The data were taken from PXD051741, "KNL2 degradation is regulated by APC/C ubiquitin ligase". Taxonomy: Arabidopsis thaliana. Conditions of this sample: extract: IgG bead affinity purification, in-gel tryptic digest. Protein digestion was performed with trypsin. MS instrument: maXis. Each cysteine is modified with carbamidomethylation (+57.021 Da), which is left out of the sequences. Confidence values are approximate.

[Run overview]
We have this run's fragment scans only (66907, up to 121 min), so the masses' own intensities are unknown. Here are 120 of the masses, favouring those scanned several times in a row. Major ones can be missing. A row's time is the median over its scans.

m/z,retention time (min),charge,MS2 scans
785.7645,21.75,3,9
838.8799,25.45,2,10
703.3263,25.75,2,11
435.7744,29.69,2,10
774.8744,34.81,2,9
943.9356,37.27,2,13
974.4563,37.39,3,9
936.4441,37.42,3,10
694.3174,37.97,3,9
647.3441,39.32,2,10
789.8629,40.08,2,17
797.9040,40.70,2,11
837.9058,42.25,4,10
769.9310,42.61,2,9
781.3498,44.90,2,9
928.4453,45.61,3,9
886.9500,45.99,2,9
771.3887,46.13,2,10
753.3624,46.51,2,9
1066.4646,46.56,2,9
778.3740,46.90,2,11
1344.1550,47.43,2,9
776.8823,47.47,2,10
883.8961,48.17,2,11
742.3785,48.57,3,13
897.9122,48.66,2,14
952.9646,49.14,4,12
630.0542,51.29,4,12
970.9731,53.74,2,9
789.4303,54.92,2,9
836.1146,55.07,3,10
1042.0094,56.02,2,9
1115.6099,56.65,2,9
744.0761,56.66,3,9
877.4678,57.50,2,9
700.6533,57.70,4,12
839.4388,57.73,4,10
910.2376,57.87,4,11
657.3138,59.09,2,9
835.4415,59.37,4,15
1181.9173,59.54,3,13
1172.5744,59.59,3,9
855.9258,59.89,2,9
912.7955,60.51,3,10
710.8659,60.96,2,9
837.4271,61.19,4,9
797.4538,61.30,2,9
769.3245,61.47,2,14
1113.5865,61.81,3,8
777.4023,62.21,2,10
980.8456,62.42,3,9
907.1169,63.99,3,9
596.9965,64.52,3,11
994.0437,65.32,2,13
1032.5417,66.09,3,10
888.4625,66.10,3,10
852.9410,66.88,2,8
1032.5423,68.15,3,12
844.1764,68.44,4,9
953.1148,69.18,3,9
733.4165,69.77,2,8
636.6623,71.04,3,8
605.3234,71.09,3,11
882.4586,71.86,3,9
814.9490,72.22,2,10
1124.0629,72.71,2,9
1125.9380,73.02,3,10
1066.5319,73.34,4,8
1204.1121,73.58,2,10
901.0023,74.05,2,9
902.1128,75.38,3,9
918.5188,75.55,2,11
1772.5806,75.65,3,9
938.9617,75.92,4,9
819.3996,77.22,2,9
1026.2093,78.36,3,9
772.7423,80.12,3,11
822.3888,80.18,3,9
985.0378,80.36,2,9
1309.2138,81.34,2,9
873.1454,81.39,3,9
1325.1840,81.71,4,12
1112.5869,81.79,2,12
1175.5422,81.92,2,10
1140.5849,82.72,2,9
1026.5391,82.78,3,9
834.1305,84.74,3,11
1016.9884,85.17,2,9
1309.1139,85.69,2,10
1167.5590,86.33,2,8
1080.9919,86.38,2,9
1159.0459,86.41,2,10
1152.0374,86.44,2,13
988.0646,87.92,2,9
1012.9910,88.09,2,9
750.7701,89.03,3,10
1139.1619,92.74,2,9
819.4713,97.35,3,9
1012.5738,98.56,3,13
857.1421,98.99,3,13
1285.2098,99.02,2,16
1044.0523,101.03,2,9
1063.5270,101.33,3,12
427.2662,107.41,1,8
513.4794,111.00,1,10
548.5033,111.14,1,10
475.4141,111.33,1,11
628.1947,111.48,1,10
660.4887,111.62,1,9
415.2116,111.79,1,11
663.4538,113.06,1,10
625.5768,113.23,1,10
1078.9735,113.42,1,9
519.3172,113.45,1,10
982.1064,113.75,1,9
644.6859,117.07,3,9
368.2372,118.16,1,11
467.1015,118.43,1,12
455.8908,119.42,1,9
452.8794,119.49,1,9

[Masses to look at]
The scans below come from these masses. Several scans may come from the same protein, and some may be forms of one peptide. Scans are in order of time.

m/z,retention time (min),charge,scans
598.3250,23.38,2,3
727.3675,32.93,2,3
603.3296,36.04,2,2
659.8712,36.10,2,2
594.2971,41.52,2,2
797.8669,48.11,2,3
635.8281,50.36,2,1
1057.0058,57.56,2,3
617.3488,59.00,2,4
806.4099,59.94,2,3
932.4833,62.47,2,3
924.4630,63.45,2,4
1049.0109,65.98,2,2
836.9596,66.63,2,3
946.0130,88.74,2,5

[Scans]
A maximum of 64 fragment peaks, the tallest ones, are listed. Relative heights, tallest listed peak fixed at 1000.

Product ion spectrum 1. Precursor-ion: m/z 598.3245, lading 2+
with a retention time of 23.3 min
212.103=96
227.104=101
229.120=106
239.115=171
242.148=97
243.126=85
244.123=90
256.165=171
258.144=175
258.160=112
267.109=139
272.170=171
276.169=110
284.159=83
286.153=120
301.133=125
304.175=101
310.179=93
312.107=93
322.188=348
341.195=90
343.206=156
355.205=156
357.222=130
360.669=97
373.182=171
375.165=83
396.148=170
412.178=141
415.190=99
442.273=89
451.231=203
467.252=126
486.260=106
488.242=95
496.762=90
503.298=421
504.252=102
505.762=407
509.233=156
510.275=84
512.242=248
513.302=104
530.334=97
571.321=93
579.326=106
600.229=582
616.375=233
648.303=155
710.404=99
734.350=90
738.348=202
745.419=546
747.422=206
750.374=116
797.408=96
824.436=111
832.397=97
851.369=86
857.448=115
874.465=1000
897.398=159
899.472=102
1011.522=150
Fragment assignments: 276.169: y2+, 503.298: y4+, 616.375: y5+, 745.419: y6+, 874.465: y7+, 1011.522: y8+, 322.188: b3+, 451.231: b4+, 258.160: y2-H2O+, 373.182: y3-NH3+, 486.260: y4-NH3+, 857.448: y7-NH3+, 304.175: b3-H2O+, 509.233: internal IHEE
Possible identities:
1. AIHEEIINTR (prob. 99%)
Protein: Putative DEAD-box ATP-dependent RNA helicase 29 (RH29, O49289)

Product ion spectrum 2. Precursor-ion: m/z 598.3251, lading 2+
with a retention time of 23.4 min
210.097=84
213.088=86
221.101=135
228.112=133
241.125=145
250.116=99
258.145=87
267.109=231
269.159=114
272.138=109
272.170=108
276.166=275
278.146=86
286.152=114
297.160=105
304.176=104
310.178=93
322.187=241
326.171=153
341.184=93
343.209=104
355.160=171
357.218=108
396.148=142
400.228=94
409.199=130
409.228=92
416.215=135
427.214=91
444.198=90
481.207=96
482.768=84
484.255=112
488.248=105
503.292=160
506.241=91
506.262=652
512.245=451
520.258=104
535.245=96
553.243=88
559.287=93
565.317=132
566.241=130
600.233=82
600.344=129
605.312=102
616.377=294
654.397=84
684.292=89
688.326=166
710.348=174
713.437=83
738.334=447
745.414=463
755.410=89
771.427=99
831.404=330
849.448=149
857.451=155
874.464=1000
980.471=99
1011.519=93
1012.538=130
The same precursor as scan 1 and at about the same time. Recurring here: that scan's b3+, y2+, y4+, y5+, y6+, y7+ and y8+.
Fragment assignments: 276.166: y2+, 503.292: y4+, 616.377: y5+, 745.414: y6+, 874.464: y7+, 1011.519: y8+, 506.262: y8++, 322.187: b3+, 304.176: b3-H2O+, 396.148: internal HEE
Possible identities:
1. AIHEEIINTR (prob. 99%)
Protein: Putative DEAD-box ATP-dependent RNA helicase 29 (RH29, O49289)

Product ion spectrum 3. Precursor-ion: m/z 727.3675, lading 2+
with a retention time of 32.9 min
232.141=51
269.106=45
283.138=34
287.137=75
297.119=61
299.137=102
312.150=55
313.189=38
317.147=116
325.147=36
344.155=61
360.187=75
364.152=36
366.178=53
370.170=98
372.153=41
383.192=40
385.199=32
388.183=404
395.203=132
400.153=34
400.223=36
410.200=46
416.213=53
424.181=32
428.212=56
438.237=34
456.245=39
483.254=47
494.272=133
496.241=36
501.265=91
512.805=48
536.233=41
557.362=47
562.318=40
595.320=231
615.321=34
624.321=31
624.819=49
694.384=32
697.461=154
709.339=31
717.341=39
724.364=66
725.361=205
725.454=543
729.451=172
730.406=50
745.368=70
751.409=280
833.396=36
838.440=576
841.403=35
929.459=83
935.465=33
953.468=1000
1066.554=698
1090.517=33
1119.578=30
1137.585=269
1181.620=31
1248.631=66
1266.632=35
Fragment assignments: 232.141: y2+, 395.203: y3+, 494.272: y4+, 595.320: y5+, 694.384: y6+, 751.409: y7+, 838.440: y8+, 953.468: y9+, 1066.554: y10+, 1137.585: y11+, 317.147: b3+, 388.183: b4+, 501.265: b5+, 935.465: y9-H2O+, 1119.578: y11-H2O+, 1248.631: y12-NH3+, 624.321: y12-H2O++, 624.819: y12-NH3++, 299.137: b3-H2O+, 370.170: b4-H2O+, 483.254: b5-H2O+, 841.403: b9-H2O+, 360.187: a4+, 287.137: internal SQA, 313.189: internal QAI, 428.212: internal QAID
Possible identities:
1. TSQAIDSGVTVYGR (prob. 99%)
Protein: Putative DEAD-box ATP-dependent RNA helicase 29 (RH29, O49289)

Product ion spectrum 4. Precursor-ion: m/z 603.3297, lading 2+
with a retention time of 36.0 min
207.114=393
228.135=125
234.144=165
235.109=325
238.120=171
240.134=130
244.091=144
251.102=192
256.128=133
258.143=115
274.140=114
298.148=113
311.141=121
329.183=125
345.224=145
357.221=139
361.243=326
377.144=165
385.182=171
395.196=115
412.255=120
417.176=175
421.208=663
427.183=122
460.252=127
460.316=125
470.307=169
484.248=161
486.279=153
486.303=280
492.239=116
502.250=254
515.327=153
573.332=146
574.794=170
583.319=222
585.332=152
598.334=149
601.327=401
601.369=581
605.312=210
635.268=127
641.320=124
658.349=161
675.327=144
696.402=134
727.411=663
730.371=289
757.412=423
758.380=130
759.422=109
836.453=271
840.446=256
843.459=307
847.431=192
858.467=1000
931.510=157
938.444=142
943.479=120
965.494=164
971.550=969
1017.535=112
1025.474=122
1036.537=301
Fragment assignments: 502.250: y4+, 658.349: y5+, 757.412: y6+, 858.467: y7+, 971.550: y8+, 486.279: y8++, 235.109: b2+, 258.143: y2-H2O+, 641.320: y5-NH3+, 207.114: a2+, 357.221: internal TVR, 470.307: internal LTVR
Possible identities:
1. SFLTVRPEEK (prob. 99%)
Protein: Putative DEAD-box ATP-dependent RNA helicase 29 (RH29, O49289)

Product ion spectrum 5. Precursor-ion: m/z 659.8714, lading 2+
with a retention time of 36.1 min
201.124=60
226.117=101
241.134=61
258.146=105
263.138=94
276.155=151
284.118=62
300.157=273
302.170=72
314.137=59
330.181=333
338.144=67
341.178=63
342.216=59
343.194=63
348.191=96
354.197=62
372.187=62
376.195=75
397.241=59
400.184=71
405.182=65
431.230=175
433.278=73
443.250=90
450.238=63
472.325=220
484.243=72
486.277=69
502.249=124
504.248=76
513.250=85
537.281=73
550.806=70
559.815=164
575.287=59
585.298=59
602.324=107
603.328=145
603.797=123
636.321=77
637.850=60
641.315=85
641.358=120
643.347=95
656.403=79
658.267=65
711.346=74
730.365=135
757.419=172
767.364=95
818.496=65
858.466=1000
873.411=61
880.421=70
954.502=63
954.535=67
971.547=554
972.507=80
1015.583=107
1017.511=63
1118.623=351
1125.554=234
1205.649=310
Relative to scan 4, this peptide measures about 113.08 Da heavier. The peaks in common include that scan's y4+, y6+, y7+, y8+ and y8++. Moved by the same mass: that scan's b2+ to 348.191 (b3+ here).
Fragment assignments: 276.155: y2+, 502.249: y4+, 757.419: y6+, 858.466: y7+, 971.547: y8+, 486.277: y8++, 1118.623: y9+, 559.815: y9++, 1205.649: y10+, 603.328: y10++, 201.124: b2+, 348.191: b3+, 258.146: y2-H2O+, 484.243: y4-H2O+, 641.315: y5-NH3+, 954.535: y8-NH3+, 550.806: y9-H2O++, 330.181: b3-H2O+
Possible identities:
1. LSFLTVRPEEK (prob. 99%)
Protein: Putative DEAD-box ATP-dependent RNA helicase 29 (RH29, O49289)

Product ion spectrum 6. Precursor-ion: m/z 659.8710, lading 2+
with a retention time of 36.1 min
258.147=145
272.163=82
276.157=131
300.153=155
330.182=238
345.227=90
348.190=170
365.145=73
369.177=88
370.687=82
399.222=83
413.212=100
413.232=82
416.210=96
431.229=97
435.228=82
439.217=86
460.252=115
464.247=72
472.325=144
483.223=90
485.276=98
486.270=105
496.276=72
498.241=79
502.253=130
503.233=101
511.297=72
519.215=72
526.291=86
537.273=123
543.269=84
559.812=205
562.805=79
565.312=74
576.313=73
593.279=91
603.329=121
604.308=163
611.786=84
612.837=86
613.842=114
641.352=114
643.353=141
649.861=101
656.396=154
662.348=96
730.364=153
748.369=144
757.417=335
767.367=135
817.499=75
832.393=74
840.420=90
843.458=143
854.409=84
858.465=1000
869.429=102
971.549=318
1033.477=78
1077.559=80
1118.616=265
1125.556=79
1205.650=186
Same precursor as scan 5 and at about the same time. Shared peaks include that scan's y4+, y6+, y7+, y8+, y9+, y9++, y10+ and y10++.
Fragment assignments: 276.157: y2+, 502.253: y4+, 757.417: y6+, 858.465: y7+, 971.549: y8+, 1118.616: y9+, 559.812: y9++, 1205.650: y10+, 603.329: y10++, 348.190: b3+, 258.147: y2-H2O+, 330.182: b3-H2O+
Possible identities:
1. LSFLTVRPEEK (prob. 99%)
Protein: Putative DEAD-box ATP-dependent RNA helicase 29 (RH29, O49289)

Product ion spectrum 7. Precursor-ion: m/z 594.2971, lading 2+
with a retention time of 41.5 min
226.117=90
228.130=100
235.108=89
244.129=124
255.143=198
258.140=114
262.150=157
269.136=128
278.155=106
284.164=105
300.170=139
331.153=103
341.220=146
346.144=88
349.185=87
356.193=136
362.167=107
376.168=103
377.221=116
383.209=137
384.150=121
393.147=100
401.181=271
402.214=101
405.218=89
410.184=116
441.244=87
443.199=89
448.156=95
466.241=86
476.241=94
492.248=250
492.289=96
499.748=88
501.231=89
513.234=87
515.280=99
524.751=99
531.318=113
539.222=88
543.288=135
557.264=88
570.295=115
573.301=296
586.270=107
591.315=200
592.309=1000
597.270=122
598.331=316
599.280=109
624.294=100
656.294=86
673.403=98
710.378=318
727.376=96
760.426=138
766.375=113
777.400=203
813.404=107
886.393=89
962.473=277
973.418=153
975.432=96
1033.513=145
Fragment assignments: 278.155: y2+, 377.221: y3+, 492.248: y4+, 591.315: y5+, 777.400: y6+, 962.473: y8+, 1033.513: y9+, 226.117: b3+, 597.270: b6+, 573.301: y5-H2O+, 557.264: y10-NH3++, 346.144: internal DVM, 401.181: internal WVD
Possible identities:
1. GPAGQWVDVMK (prob. 99%)
Protein: Putative DEAD-box ATP-dependent RNA helicase 29 (RH29, O49289)

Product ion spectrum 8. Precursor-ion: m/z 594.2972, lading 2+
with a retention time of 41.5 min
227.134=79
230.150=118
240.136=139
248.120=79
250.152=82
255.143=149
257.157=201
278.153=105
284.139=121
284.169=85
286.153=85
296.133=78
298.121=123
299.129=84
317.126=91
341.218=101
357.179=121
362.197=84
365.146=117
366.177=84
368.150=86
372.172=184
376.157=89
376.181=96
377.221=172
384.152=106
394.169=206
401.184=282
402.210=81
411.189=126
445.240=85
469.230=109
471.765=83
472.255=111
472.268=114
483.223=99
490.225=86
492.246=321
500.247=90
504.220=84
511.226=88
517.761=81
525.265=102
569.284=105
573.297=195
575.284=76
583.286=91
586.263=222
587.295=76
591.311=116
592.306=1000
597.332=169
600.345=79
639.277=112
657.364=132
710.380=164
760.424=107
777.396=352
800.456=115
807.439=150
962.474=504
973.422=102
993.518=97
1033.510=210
The same precursor as scan 7 and at about the same time. Recurring here: that scan's y2+, y3+, y4+, y5+, y6+, y8+ and y9+.
Fragment assignments: 278.153: y2+, 377.221: y3+, 492.246: y4+, 591.311: y5+, 777.396: y6+, 962.474: y8+, 1033.510: y9+, 394.169: b5-NH3+, 401.184: internal WVD, 500.247: internal WVDV
Possible identities:
1. GPAGQWVDVMK (prob. 99%)
Protein: Putative DEAD-box ATP-dependent RNA helicase 29 (RH29, O49289)

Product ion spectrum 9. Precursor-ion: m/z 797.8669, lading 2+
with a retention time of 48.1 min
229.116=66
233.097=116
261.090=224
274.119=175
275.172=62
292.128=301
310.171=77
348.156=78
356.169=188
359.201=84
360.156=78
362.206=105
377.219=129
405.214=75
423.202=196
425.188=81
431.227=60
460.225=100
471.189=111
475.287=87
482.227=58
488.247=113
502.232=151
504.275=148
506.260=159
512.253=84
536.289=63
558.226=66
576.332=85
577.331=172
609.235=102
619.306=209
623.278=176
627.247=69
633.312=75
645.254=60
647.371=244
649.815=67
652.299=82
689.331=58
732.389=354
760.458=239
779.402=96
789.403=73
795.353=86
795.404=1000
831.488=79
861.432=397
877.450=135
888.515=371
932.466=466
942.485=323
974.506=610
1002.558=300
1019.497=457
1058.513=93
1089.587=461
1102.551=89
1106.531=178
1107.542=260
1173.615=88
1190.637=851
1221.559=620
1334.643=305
Fragment assignments: 504.275: y4+, 619.306: y5+, 732.389: y6+, 861.432: y7+, 932.466: y8+, 1019.497: y9+, 1106.531: y10+, 1221.559: y11+, 1334.643: y12+, 261.090: b2+, 471.189: b4-H2O+, 558.226: b5-H2O+, 645.254: b6-H2O+, 233.097: a2+, 360.156: internal MID
Possible identities:
1. EMIDSSAELDSLER (prob. 99%)
Protein: Putative DEAD-box ATP-dependent RNA helicase 29 (RH29, O49289)

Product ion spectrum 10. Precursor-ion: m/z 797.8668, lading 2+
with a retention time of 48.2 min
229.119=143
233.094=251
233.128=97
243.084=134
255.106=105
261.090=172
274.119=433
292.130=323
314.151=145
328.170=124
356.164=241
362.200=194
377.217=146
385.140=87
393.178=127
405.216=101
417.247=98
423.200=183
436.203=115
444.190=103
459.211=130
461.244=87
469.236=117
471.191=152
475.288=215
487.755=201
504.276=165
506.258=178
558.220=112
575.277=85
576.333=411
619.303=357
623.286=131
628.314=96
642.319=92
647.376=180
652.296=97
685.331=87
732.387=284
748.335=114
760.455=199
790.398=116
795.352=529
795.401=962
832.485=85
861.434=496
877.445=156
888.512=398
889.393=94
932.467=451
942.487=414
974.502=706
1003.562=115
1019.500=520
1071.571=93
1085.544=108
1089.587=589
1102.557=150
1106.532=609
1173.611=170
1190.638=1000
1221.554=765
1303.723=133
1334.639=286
The same precursor as scan 9 and at about the same time. Shared peaks include scan 9's y5+, y6+, y7+, y8+, y9+, y10+, y11+ and y12+.
Fragment assignments: 417.247: y3+, 504.276: y4+, 619.303: y5+, 732.387: y6+, 861.434: y7+, 932.467: y8+, 1019.500: y9+, 1106.532: y10+, 1221.554: y11+, 1334.639: y12+, 261.090: b2+, 356.164: b3-H2O+, 471.191: b4-H2O+, 558.220: b5-H2O+, 233.094: a2+
Possible identities:
1. EMIDSSAELDSLER (prob. 99%)
Protein: Putative DEAD-box ATP-dependent RNA helicase 29 (RH29, O49289)

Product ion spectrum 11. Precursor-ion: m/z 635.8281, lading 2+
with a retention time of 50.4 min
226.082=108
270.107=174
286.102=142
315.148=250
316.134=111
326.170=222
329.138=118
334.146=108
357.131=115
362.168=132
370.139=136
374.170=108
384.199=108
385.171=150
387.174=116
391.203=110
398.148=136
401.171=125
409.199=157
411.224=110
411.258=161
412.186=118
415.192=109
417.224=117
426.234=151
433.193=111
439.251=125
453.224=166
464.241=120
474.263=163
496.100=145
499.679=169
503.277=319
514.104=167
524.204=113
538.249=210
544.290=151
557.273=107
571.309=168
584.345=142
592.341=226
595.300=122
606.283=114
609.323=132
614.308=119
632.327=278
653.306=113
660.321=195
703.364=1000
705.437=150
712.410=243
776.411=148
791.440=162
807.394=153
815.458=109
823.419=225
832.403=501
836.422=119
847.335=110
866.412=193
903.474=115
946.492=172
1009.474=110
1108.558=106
Fragment assignments: 503.277: y5+, 632.327: y6+, 703.364: y7+, 832.403: y8+, 326.170: b3+, 439.251: b4+, 614.308: y6-H2O+, 464.241: y9-H2O++, 571.309: y11-H2O++, 807.394: b8-H2O+, 411.258: a4+
Possible identities:
1. (-17.03)-QTILEAEGEVAK (prob. 90%)
Protein: Putative DEAD-box ATP-dependent RNA helicase 29 (RH29, O49289)

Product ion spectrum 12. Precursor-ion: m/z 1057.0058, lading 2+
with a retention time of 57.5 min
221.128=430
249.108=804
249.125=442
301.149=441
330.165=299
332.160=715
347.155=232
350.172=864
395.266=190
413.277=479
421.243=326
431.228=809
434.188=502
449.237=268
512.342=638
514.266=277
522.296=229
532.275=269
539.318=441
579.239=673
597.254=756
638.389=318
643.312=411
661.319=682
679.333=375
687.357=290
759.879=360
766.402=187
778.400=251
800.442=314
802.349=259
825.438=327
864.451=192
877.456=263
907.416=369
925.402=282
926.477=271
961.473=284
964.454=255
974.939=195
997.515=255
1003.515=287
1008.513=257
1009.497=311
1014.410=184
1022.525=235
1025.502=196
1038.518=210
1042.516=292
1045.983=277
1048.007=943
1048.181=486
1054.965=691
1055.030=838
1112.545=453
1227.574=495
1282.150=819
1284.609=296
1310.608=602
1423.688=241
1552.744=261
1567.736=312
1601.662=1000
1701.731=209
Fragment assignments: 766.402: y6+, 1009.497: y8+, 1601.662: y14+, 907.416: y16++, 413.277: b4+, 512.342: b5+, 395.266: b4-H2O+, 1048.007: precursor-H2O++
Possible identities:
1. VSLLVGGDSM(+15.99)EDQFEELTK (prob. 90%)
Protein: Putative DEAD-box ATP-dependent RNA helicase 29 (RH29, O49289)

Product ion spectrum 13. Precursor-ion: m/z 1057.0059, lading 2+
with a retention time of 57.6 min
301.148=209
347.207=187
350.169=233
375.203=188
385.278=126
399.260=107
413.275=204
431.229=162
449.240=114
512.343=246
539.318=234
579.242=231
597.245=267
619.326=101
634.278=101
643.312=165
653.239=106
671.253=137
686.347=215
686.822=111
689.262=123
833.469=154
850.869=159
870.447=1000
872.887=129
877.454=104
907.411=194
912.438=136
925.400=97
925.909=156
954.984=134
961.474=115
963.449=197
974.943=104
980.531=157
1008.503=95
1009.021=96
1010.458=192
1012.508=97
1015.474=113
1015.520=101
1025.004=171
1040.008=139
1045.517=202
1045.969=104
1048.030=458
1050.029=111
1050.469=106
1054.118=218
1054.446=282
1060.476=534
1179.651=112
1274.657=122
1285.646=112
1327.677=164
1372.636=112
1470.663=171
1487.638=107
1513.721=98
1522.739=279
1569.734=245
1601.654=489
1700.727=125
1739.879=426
The same precursor as scan 12 and at about the same time. Shared peaks include that scan's b4+, b5+, y14+ and y16++.
Fragment assignments: 619.326: y5+, 1601.654: y14+, 1700.727: y15+, 850.869: y15++, 907.411: y16++, 413.275: b4+, 512.343: b5+, 634.278: y10-H2O++, 385.278: a4+, 1025.004: precursor-CH4SO++
Possible identities:
1. VSLLVGGDSM(+15.99)EDQFEELTK (prob. 90%)
Protein: Putative DEAD-box ATP-dependent RNA helicase 29 (RH29, O49289)

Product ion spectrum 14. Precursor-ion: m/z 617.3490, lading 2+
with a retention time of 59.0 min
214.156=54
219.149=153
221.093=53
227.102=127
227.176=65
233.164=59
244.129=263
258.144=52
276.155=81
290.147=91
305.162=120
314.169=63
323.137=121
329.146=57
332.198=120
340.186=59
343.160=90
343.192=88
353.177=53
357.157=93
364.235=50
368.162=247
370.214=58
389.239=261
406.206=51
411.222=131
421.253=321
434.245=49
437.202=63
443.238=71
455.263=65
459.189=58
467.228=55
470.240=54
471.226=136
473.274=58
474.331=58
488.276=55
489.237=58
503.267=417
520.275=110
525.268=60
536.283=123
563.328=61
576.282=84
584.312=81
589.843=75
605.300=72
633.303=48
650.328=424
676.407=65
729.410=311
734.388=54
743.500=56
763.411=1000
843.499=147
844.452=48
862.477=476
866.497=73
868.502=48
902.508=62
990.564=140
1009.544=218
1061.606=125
Fragment assignments: 276.155: y2+, 389.239: y3+, 520.275: y4+, 843.499: y7+, 990.564: y8+, 1061.606: y9+, 244.129: b3+, 258.144: y2-H2O+
Possible identities:
1. TAAFLIPMLEK (prob. 90%)
Protein: Putative DEAD-box ATP-dependent RNA helicase 29 (RH29, O49289)

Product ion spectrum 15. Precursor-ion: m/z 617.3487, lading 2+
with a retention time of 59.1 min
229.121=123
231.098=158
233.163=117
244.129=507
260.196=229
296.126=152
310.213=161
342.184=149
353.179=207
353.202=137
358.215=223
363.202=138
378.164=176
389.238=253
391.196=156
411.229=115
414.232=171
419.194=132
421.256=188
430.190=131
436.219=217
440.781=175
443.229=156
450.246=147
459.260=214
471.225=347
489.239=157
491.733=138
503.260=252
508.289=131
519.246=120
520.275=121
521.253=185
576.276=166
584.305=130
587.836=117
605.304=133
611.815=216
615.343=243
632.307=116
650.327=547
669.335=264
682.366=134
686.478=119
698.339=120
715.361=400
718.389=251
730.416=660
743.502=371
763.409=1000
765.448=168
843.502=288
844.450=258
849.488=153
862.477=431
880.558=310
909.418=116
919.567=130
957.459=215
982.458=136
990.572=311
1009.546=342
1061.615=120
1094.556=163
The same precursor as scan 14 and at about the same time. Shared peaks include scan 14's b3+, y3+, y4+, y7+, y8+ and y9+.
Fragment assignments: 389.238: y3+, 520.275: y4+, 730.416: y6+, 843.502: y7+, 990.572: y8+, 1061.615: y9+, 244.129: b3+, 391.196: b4+, 503.260: y4-NH3+, 363.202: a4+
Possible identities:
1. TAAFLIPMLEK (prob. 98%)
Protein: Putative DEAD-box ATP-dependent RNA helicase 29 (RH29, O49289)

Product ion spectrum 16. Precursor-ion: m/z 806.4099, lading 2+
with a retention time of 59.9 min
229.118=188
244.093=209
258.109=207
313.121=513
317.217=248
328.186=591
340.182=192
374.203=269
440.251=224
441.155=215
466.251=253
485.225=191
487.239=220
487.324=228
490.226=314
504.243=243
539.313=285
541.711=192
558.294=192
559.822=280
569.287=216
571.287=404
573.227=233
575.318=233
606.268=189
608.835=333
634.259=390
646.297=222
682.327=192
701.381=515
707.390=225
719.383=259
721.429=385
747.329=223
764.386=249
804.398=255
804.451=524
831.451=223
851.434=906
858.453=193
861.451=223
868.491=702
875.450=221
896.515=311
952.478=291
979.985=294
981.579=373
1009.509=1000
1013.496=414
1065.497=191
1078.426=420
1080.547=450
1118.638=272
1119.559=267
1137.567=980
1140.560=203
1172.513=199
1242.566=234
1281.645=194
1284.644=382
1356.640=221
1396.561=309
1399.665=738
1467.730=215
Fragment assignments: 317.217: y3+, 707.390: y6+, 851.434: y8+, 952.478: y9+, 1009.509: y10+, 1080.547: y11+, 1137.567: y12+, 569.287: y12++, 1284.644: y13+, 1399.665: y14+, 328.186: b3+, 1119.559: y12-H2O+
Possible identities:
1. VLDFGAGTGSGFWAVK (prob. 99%)
Protein: F1N19.17 (Q9SGV5)

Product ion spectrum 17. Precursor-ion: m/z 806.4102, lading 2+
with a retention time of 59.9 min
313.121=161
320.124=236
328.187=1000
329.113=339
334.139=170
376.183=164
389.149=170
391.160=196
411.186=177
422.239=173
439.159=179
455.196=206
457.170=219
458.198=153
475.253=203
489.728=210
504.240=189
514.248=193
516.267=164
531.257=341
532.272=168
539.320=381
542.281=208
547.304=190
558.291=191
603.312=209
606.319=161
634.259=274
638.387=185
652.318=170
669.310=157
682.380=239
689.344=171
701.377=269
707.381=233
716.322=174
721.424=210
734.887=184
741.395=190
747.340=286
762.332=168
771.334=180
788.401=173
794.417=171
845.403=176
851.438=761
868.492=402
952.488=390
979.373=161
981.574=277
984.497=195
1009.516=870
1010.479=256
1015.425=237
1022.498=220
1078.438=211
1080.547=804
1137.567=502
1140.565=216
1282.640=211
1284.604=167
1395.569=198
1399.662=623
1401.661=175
Same precursor as scan 16 and at about the same time. Recurring here: scan 16's b3+, y6+, y8+, y9+, y10+, y11+, y12+ and y14+.
Fragment assignments: 707.381: y6+, 794.417: y7+, 851.438: y8+, 952.488: y9+, 1009.516: y10+, 1080.547: y11+, 1137.567: y12+, 1399.662: y14+, 328.187: b3+, 475.253: b4+, 532.272: b5+, 603.312: b6+, 320.124: internal DFG, 376.183: internal LDF, 391.160: internal DFGA
Possible identities:
1. VLDFGAGTGSGFWAVK (prob. 99%)
Protein: F1N19.17 (Q9SGV5)

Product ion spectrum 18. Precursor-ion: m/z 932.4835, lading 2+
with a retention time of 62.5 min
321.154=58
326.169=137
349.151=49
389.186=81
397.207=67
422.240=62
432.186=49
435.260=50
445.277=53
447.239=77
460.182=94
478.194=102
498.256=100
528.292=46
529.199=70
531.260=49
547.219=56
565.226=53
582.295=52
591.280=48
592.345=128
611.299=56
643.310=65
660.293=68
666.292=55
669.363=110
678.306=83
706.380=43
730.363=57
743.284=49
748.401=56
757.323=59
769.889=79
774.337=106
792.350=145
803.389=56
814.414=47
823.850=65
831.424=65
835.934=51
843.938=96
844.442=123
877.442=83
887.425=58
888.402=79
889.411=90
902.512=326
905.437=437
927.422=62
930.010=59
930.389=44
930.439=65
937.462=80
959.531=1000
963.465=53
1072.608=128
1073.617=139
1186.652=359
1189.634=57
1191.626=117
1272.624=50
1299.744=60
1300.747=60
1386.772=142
Fragment assignments: 445.277: y4+, 592.345: y5+, 902.512: y8+, 959.531: y9+, 1072.608: y10+, 1186.652: y11+, 1299.744: y12+, 1386.772: y13+, 349.151: b4+, 478.194: b5+, 565.226: b6+, 678.306: b7+, 792.350: b8+, 905.437: b9+, 1272.624: b13+, 460.182: b5-H2O+, 547.219: b6-H2O+, 660.293: b7-H2O+, 774.337: b8-H2O+, 887.425: b9-H2O+, 888.402: b9-NH3+, 321.154: a4+, 877.442: a9+, 1073.617: y10+ 13C, 1300.747: y12+ 13C
Possible identities:
1. SGGFESLNLGPNVFNAIK (prob. 99%)
Protein: Putative DEAD-box ATP-dependent RNA helicase 29 (RH29, O49289)

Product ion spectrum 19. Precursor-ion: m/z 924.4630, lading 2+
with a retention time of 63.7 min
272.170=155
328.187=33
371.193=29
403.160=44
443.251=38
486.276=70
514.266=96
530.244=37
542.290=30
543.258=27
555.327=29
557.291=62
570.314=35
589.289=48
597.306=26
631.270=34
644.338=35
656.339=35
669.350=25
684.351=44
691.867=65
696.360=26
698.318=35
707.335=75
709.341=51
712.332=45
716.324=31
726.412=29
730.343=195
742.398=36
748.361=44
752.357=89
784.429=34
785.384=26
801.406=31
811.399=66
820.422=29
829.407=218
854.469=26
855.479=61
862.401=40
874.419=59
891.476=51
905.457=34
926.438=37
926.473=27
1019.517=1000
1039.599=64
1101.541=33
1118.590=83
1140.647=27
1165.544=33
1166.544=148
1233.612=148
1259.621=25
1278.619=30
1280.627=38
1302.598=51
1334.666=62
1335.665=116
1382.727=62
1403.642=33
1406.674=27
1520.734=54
Fragment assignments: 656.339: y5+, 874.419: y7+, 1302.598: y11+, 1403.642: y12+, 443.251: b4+, 1406.674: b13-H2O+
Possible identities:
1. SIIETGELEAM(+15.99)SFFQK via the M+2 peak (prob. 40%)
2. none of these (prob. 60%)
Protein: Putative DEAD-box ATP-dependent RNA helicase 29 (RH29, O49289), if the peptide is right

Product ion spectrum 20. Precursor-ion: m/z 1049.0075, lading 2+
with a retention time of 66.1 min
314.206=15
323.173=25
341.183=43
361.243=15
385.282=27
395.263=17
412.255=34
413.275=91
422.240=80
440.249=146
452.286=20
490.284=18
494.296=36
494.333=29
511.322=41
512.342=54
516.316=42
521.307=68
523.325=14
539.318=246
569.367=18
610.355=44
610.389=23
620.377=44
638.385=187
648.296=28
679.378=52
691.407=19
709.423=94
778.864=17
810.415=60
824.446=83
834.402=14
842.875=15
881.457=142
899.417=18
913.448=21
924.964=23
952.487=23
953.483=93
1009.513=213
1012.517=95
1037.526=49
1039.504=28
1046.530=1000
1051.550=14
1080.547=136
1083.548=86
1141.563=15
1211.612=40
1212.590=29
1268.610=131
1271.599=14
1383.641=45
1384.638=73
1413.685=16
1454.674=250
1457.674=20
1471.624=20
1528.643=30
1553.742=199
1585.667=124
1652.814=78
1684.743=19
Relative to scan 12, the neutral mass is about 16.00 Da lighter. Recurring here: that scan's b4+ and b5+. Shifted by that mass, divided by the ion's charge: scan 12's y14+ to 1585.667, y16++ to 899.417.
Fragment assignments: 361.243: y3+, 490.284: y4+, 1471.624: y12+, 1528.643: y13+, 1585.667: y14+, 1684.743: y15+, 842.875: y15++, 899.417: y16++, 413.275: b4+, 512.342: b5+, 569.367: b6+, 395.263: b4-H2O+, 494.333: b5-H2O+, 385.282: a4+
Possible identities:
1. VSLLVGGDSMEDQFEELTK (prob. 90%)
Protein: Putative DEAD-box ATP-dependent RNA helicase 29 (RH29, O49289)

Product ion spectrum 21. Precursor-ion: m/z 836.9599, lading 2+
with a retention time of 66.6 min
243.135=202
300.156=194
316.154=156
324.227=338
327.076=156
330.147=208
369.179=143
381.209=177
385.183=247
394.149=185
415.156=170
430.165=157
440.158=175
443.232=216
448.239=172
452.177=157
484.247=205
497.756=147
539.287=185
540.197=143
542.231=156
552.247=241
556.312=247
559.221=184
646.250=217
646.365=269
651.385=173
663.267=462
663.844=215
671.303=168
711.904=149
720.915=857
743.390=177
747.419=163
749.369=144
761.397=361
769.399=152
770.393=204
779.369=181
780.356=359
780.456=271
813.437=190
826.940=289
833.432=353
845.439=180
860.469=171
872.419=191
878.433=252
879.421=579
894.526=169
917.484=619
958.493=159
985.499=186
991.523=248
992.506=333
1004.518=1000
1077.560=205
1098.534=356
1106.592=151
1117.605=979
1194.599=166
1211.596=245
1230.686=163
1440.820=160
Fragment assignments: 448.239: y4+, 646.365: y6+, 761.397: y7+, 860.469: y8+, 917.484: y9+, 1004.518: y10+, 1117.605: y11+, 1230.686: y12+, 1440.820: y14+, 720.915: y14++, 330.147: b3+, 443.232: b4+, 556.312: b5+, 743.390: y7-H2O+, 711.904: y14-H2O++, 651.385: b6-H2O+, 324.227: internal PLI
Possible identities:
1. TMPLILSGVDVVAMAR (prob. 99%)
Protein: Putative DEAD-box ATP-dependent RNA helicase 29 (RH29, O49289)

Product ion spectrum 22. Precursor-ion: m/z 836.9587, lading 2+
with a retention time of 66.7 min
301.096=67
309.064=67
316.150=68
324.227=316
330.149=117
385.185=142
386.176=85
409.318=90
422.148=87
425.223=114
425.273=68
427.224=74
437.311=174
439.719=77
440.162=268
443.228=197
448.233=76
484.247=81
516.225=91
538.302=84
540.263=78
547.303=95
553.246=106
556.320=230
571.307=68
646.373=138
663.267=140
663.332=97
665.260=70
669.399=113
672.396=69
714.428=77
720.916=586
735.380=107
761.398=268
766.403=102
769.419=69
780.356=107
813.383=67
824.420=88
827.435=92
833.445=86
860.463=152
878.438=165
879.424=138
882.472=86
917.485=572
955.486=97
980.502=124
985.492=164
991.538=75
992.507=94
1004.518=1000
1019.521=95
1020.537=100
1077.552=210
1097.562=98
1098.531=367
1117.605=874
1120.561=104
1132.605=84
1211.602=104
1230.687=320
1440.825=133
Same precursor as scan 21 and at about the same time. Recurring here: that scan's y7+, y8+, y9+, y10+, y11+, y12+, y14+ and y14++.
Fragment assignments: 448.233: y4+, 547.303: y5+, 646.373: y6+, 761.398: y7+, 860.463: y8+, 917.485: y9+, 1004.518: y10+, 1117.605: y11+, 1230.687: y12+, 672.396: y13++, 1440.825: y14+, 720.916: y14++, 330.149: b3+, 443.228: b4+, 556.320: b5+, 669.399: b6+, 425.223: b4-H2O+, 538.302: b5-H2O+, 324.227: internal PLI, 437.311: internal PLIL
Possible identities:
1. TMPLILSGVDVVAMAR (prob. 99%)
Protein: Putative DEAD-box ATP-dependent RNA helicase 29 (RH29, O49289)

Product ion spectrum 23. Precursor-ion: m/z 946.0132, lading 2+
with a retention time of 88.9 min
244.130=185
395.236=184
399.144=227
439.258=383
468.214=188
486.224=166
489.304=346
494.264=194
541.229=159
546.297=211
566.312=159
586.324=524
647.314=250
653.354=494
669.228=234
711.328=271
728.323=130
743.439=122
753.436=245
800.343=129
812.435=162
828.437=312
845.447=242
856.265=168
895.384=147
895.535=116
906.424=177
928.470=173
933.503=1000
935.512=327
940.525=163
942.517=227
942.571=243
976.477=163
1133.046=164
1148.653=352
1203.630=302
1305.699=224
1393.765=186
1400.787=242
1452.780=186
Fragment assignments: 494.264: y4+, 933.503: y9+, 1305.699: y13+, 653.354: y13++, 1452.780: y14+, 439.258: b4+, 586.324: b5+, 845.447: b8+, 940.525: b9-H2O+
Possible identities:
1. (-17.03)-QTLLFSATLPSALAEFAK (prob. 90%)
Protein: Putative DEAD-box ATP-dependent RNA helicase 29 (RH29, O49289)

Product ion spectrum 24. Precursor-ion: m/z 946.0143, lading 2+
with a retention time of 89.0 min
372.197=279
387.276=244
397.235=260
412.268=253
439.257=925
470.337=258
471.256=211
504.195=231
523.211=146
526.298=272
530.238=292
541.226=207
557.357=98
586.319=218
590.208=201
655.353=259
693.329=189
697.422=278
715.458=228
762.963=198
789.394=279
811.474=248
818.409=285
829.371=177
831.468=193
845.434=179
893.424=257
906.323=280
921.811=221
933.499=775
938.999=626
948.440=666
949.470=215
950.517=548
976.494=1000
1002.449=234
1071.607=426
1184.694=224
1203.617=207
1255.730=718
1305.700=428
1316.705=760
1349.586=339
The same precursor as scan 23 and at about the same time. The peaks in common include scan 23's b4+, b5+, b8+, y9+ and y13+.
Fragment assignments: 933.499: y9+, 1305.700: y13+, 439.257: b4+, 586.319: b5+, 845.434: b8+, 831.468: y16-NH3++
Possible identities:
1. (-17.03)-QTLLFSATLPSALAEFAK (prob. 60%)
2. none of these (prob. 40%)
Protein: Putative DEAD-box ATP-dependent RNA helicase 29 (RH29, O49289), if the peptide is right

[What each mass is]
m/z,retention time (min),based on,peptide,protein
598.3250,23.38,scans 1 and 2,AIHEEIINTR,RH29
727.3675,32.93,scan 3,TSQAIDSGVTVYGR,RH29
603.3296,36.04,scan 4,SFLTVRPEEK,RH29
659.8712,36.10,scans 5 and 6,LSFLTVRPEEK,RH29
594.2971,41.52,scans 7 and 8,GPAGQWVDVMK,RH29
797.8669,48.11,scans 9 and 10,EMIDSSAELDSLER,RH29
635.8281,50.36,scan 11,(-17.03)-QTILEAEGEVAK,RH29
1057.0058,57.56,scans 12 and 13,VSLLVGGDSM(+15.99)EDQFEELTK,RH29
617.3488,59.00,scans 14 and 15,TAAFLIPMLEK,RH29
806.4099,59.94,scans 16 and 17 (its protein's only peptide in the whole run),VLDFGAGTGSGFWAVK,F1N19.17 (Q9SGV5) (rests on one peptide)
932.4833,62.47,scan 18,SGGFESLNLGPNVFNAIK,RH29
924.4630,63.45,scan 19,SIIETGELEAM(+15.99)SFFQK via the M+2 peak (only a guess),"RH29, if the peptide is right"
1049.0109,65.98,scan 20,VSLLVGGDSMEDQFEELTK,RH29
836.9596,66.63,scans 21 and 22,TMPLILSGVDVVAMAR,RH29
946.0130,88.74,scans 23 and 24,(-17.03)-QTLLFSATLPSALAEFAK,RH29

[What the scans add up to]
- Scans 1, 2, 3, 4, 5, 6, 7, 8, 9, 10, 11, 12, 13, 14, 15, 18, 20, 21, 22 and 23: 12 peptides of Putative DEAD-box ATP-dependent RNA helicase 29 (RH29, O49289). These scans cover residues 27-44, 58-73, 79-89, 129-147, 206-223, 246-256, 414-427, 442-455, 516-527, 533-543 and 547-556 of its 845 residues. Scans 19 and 24 may belong here too.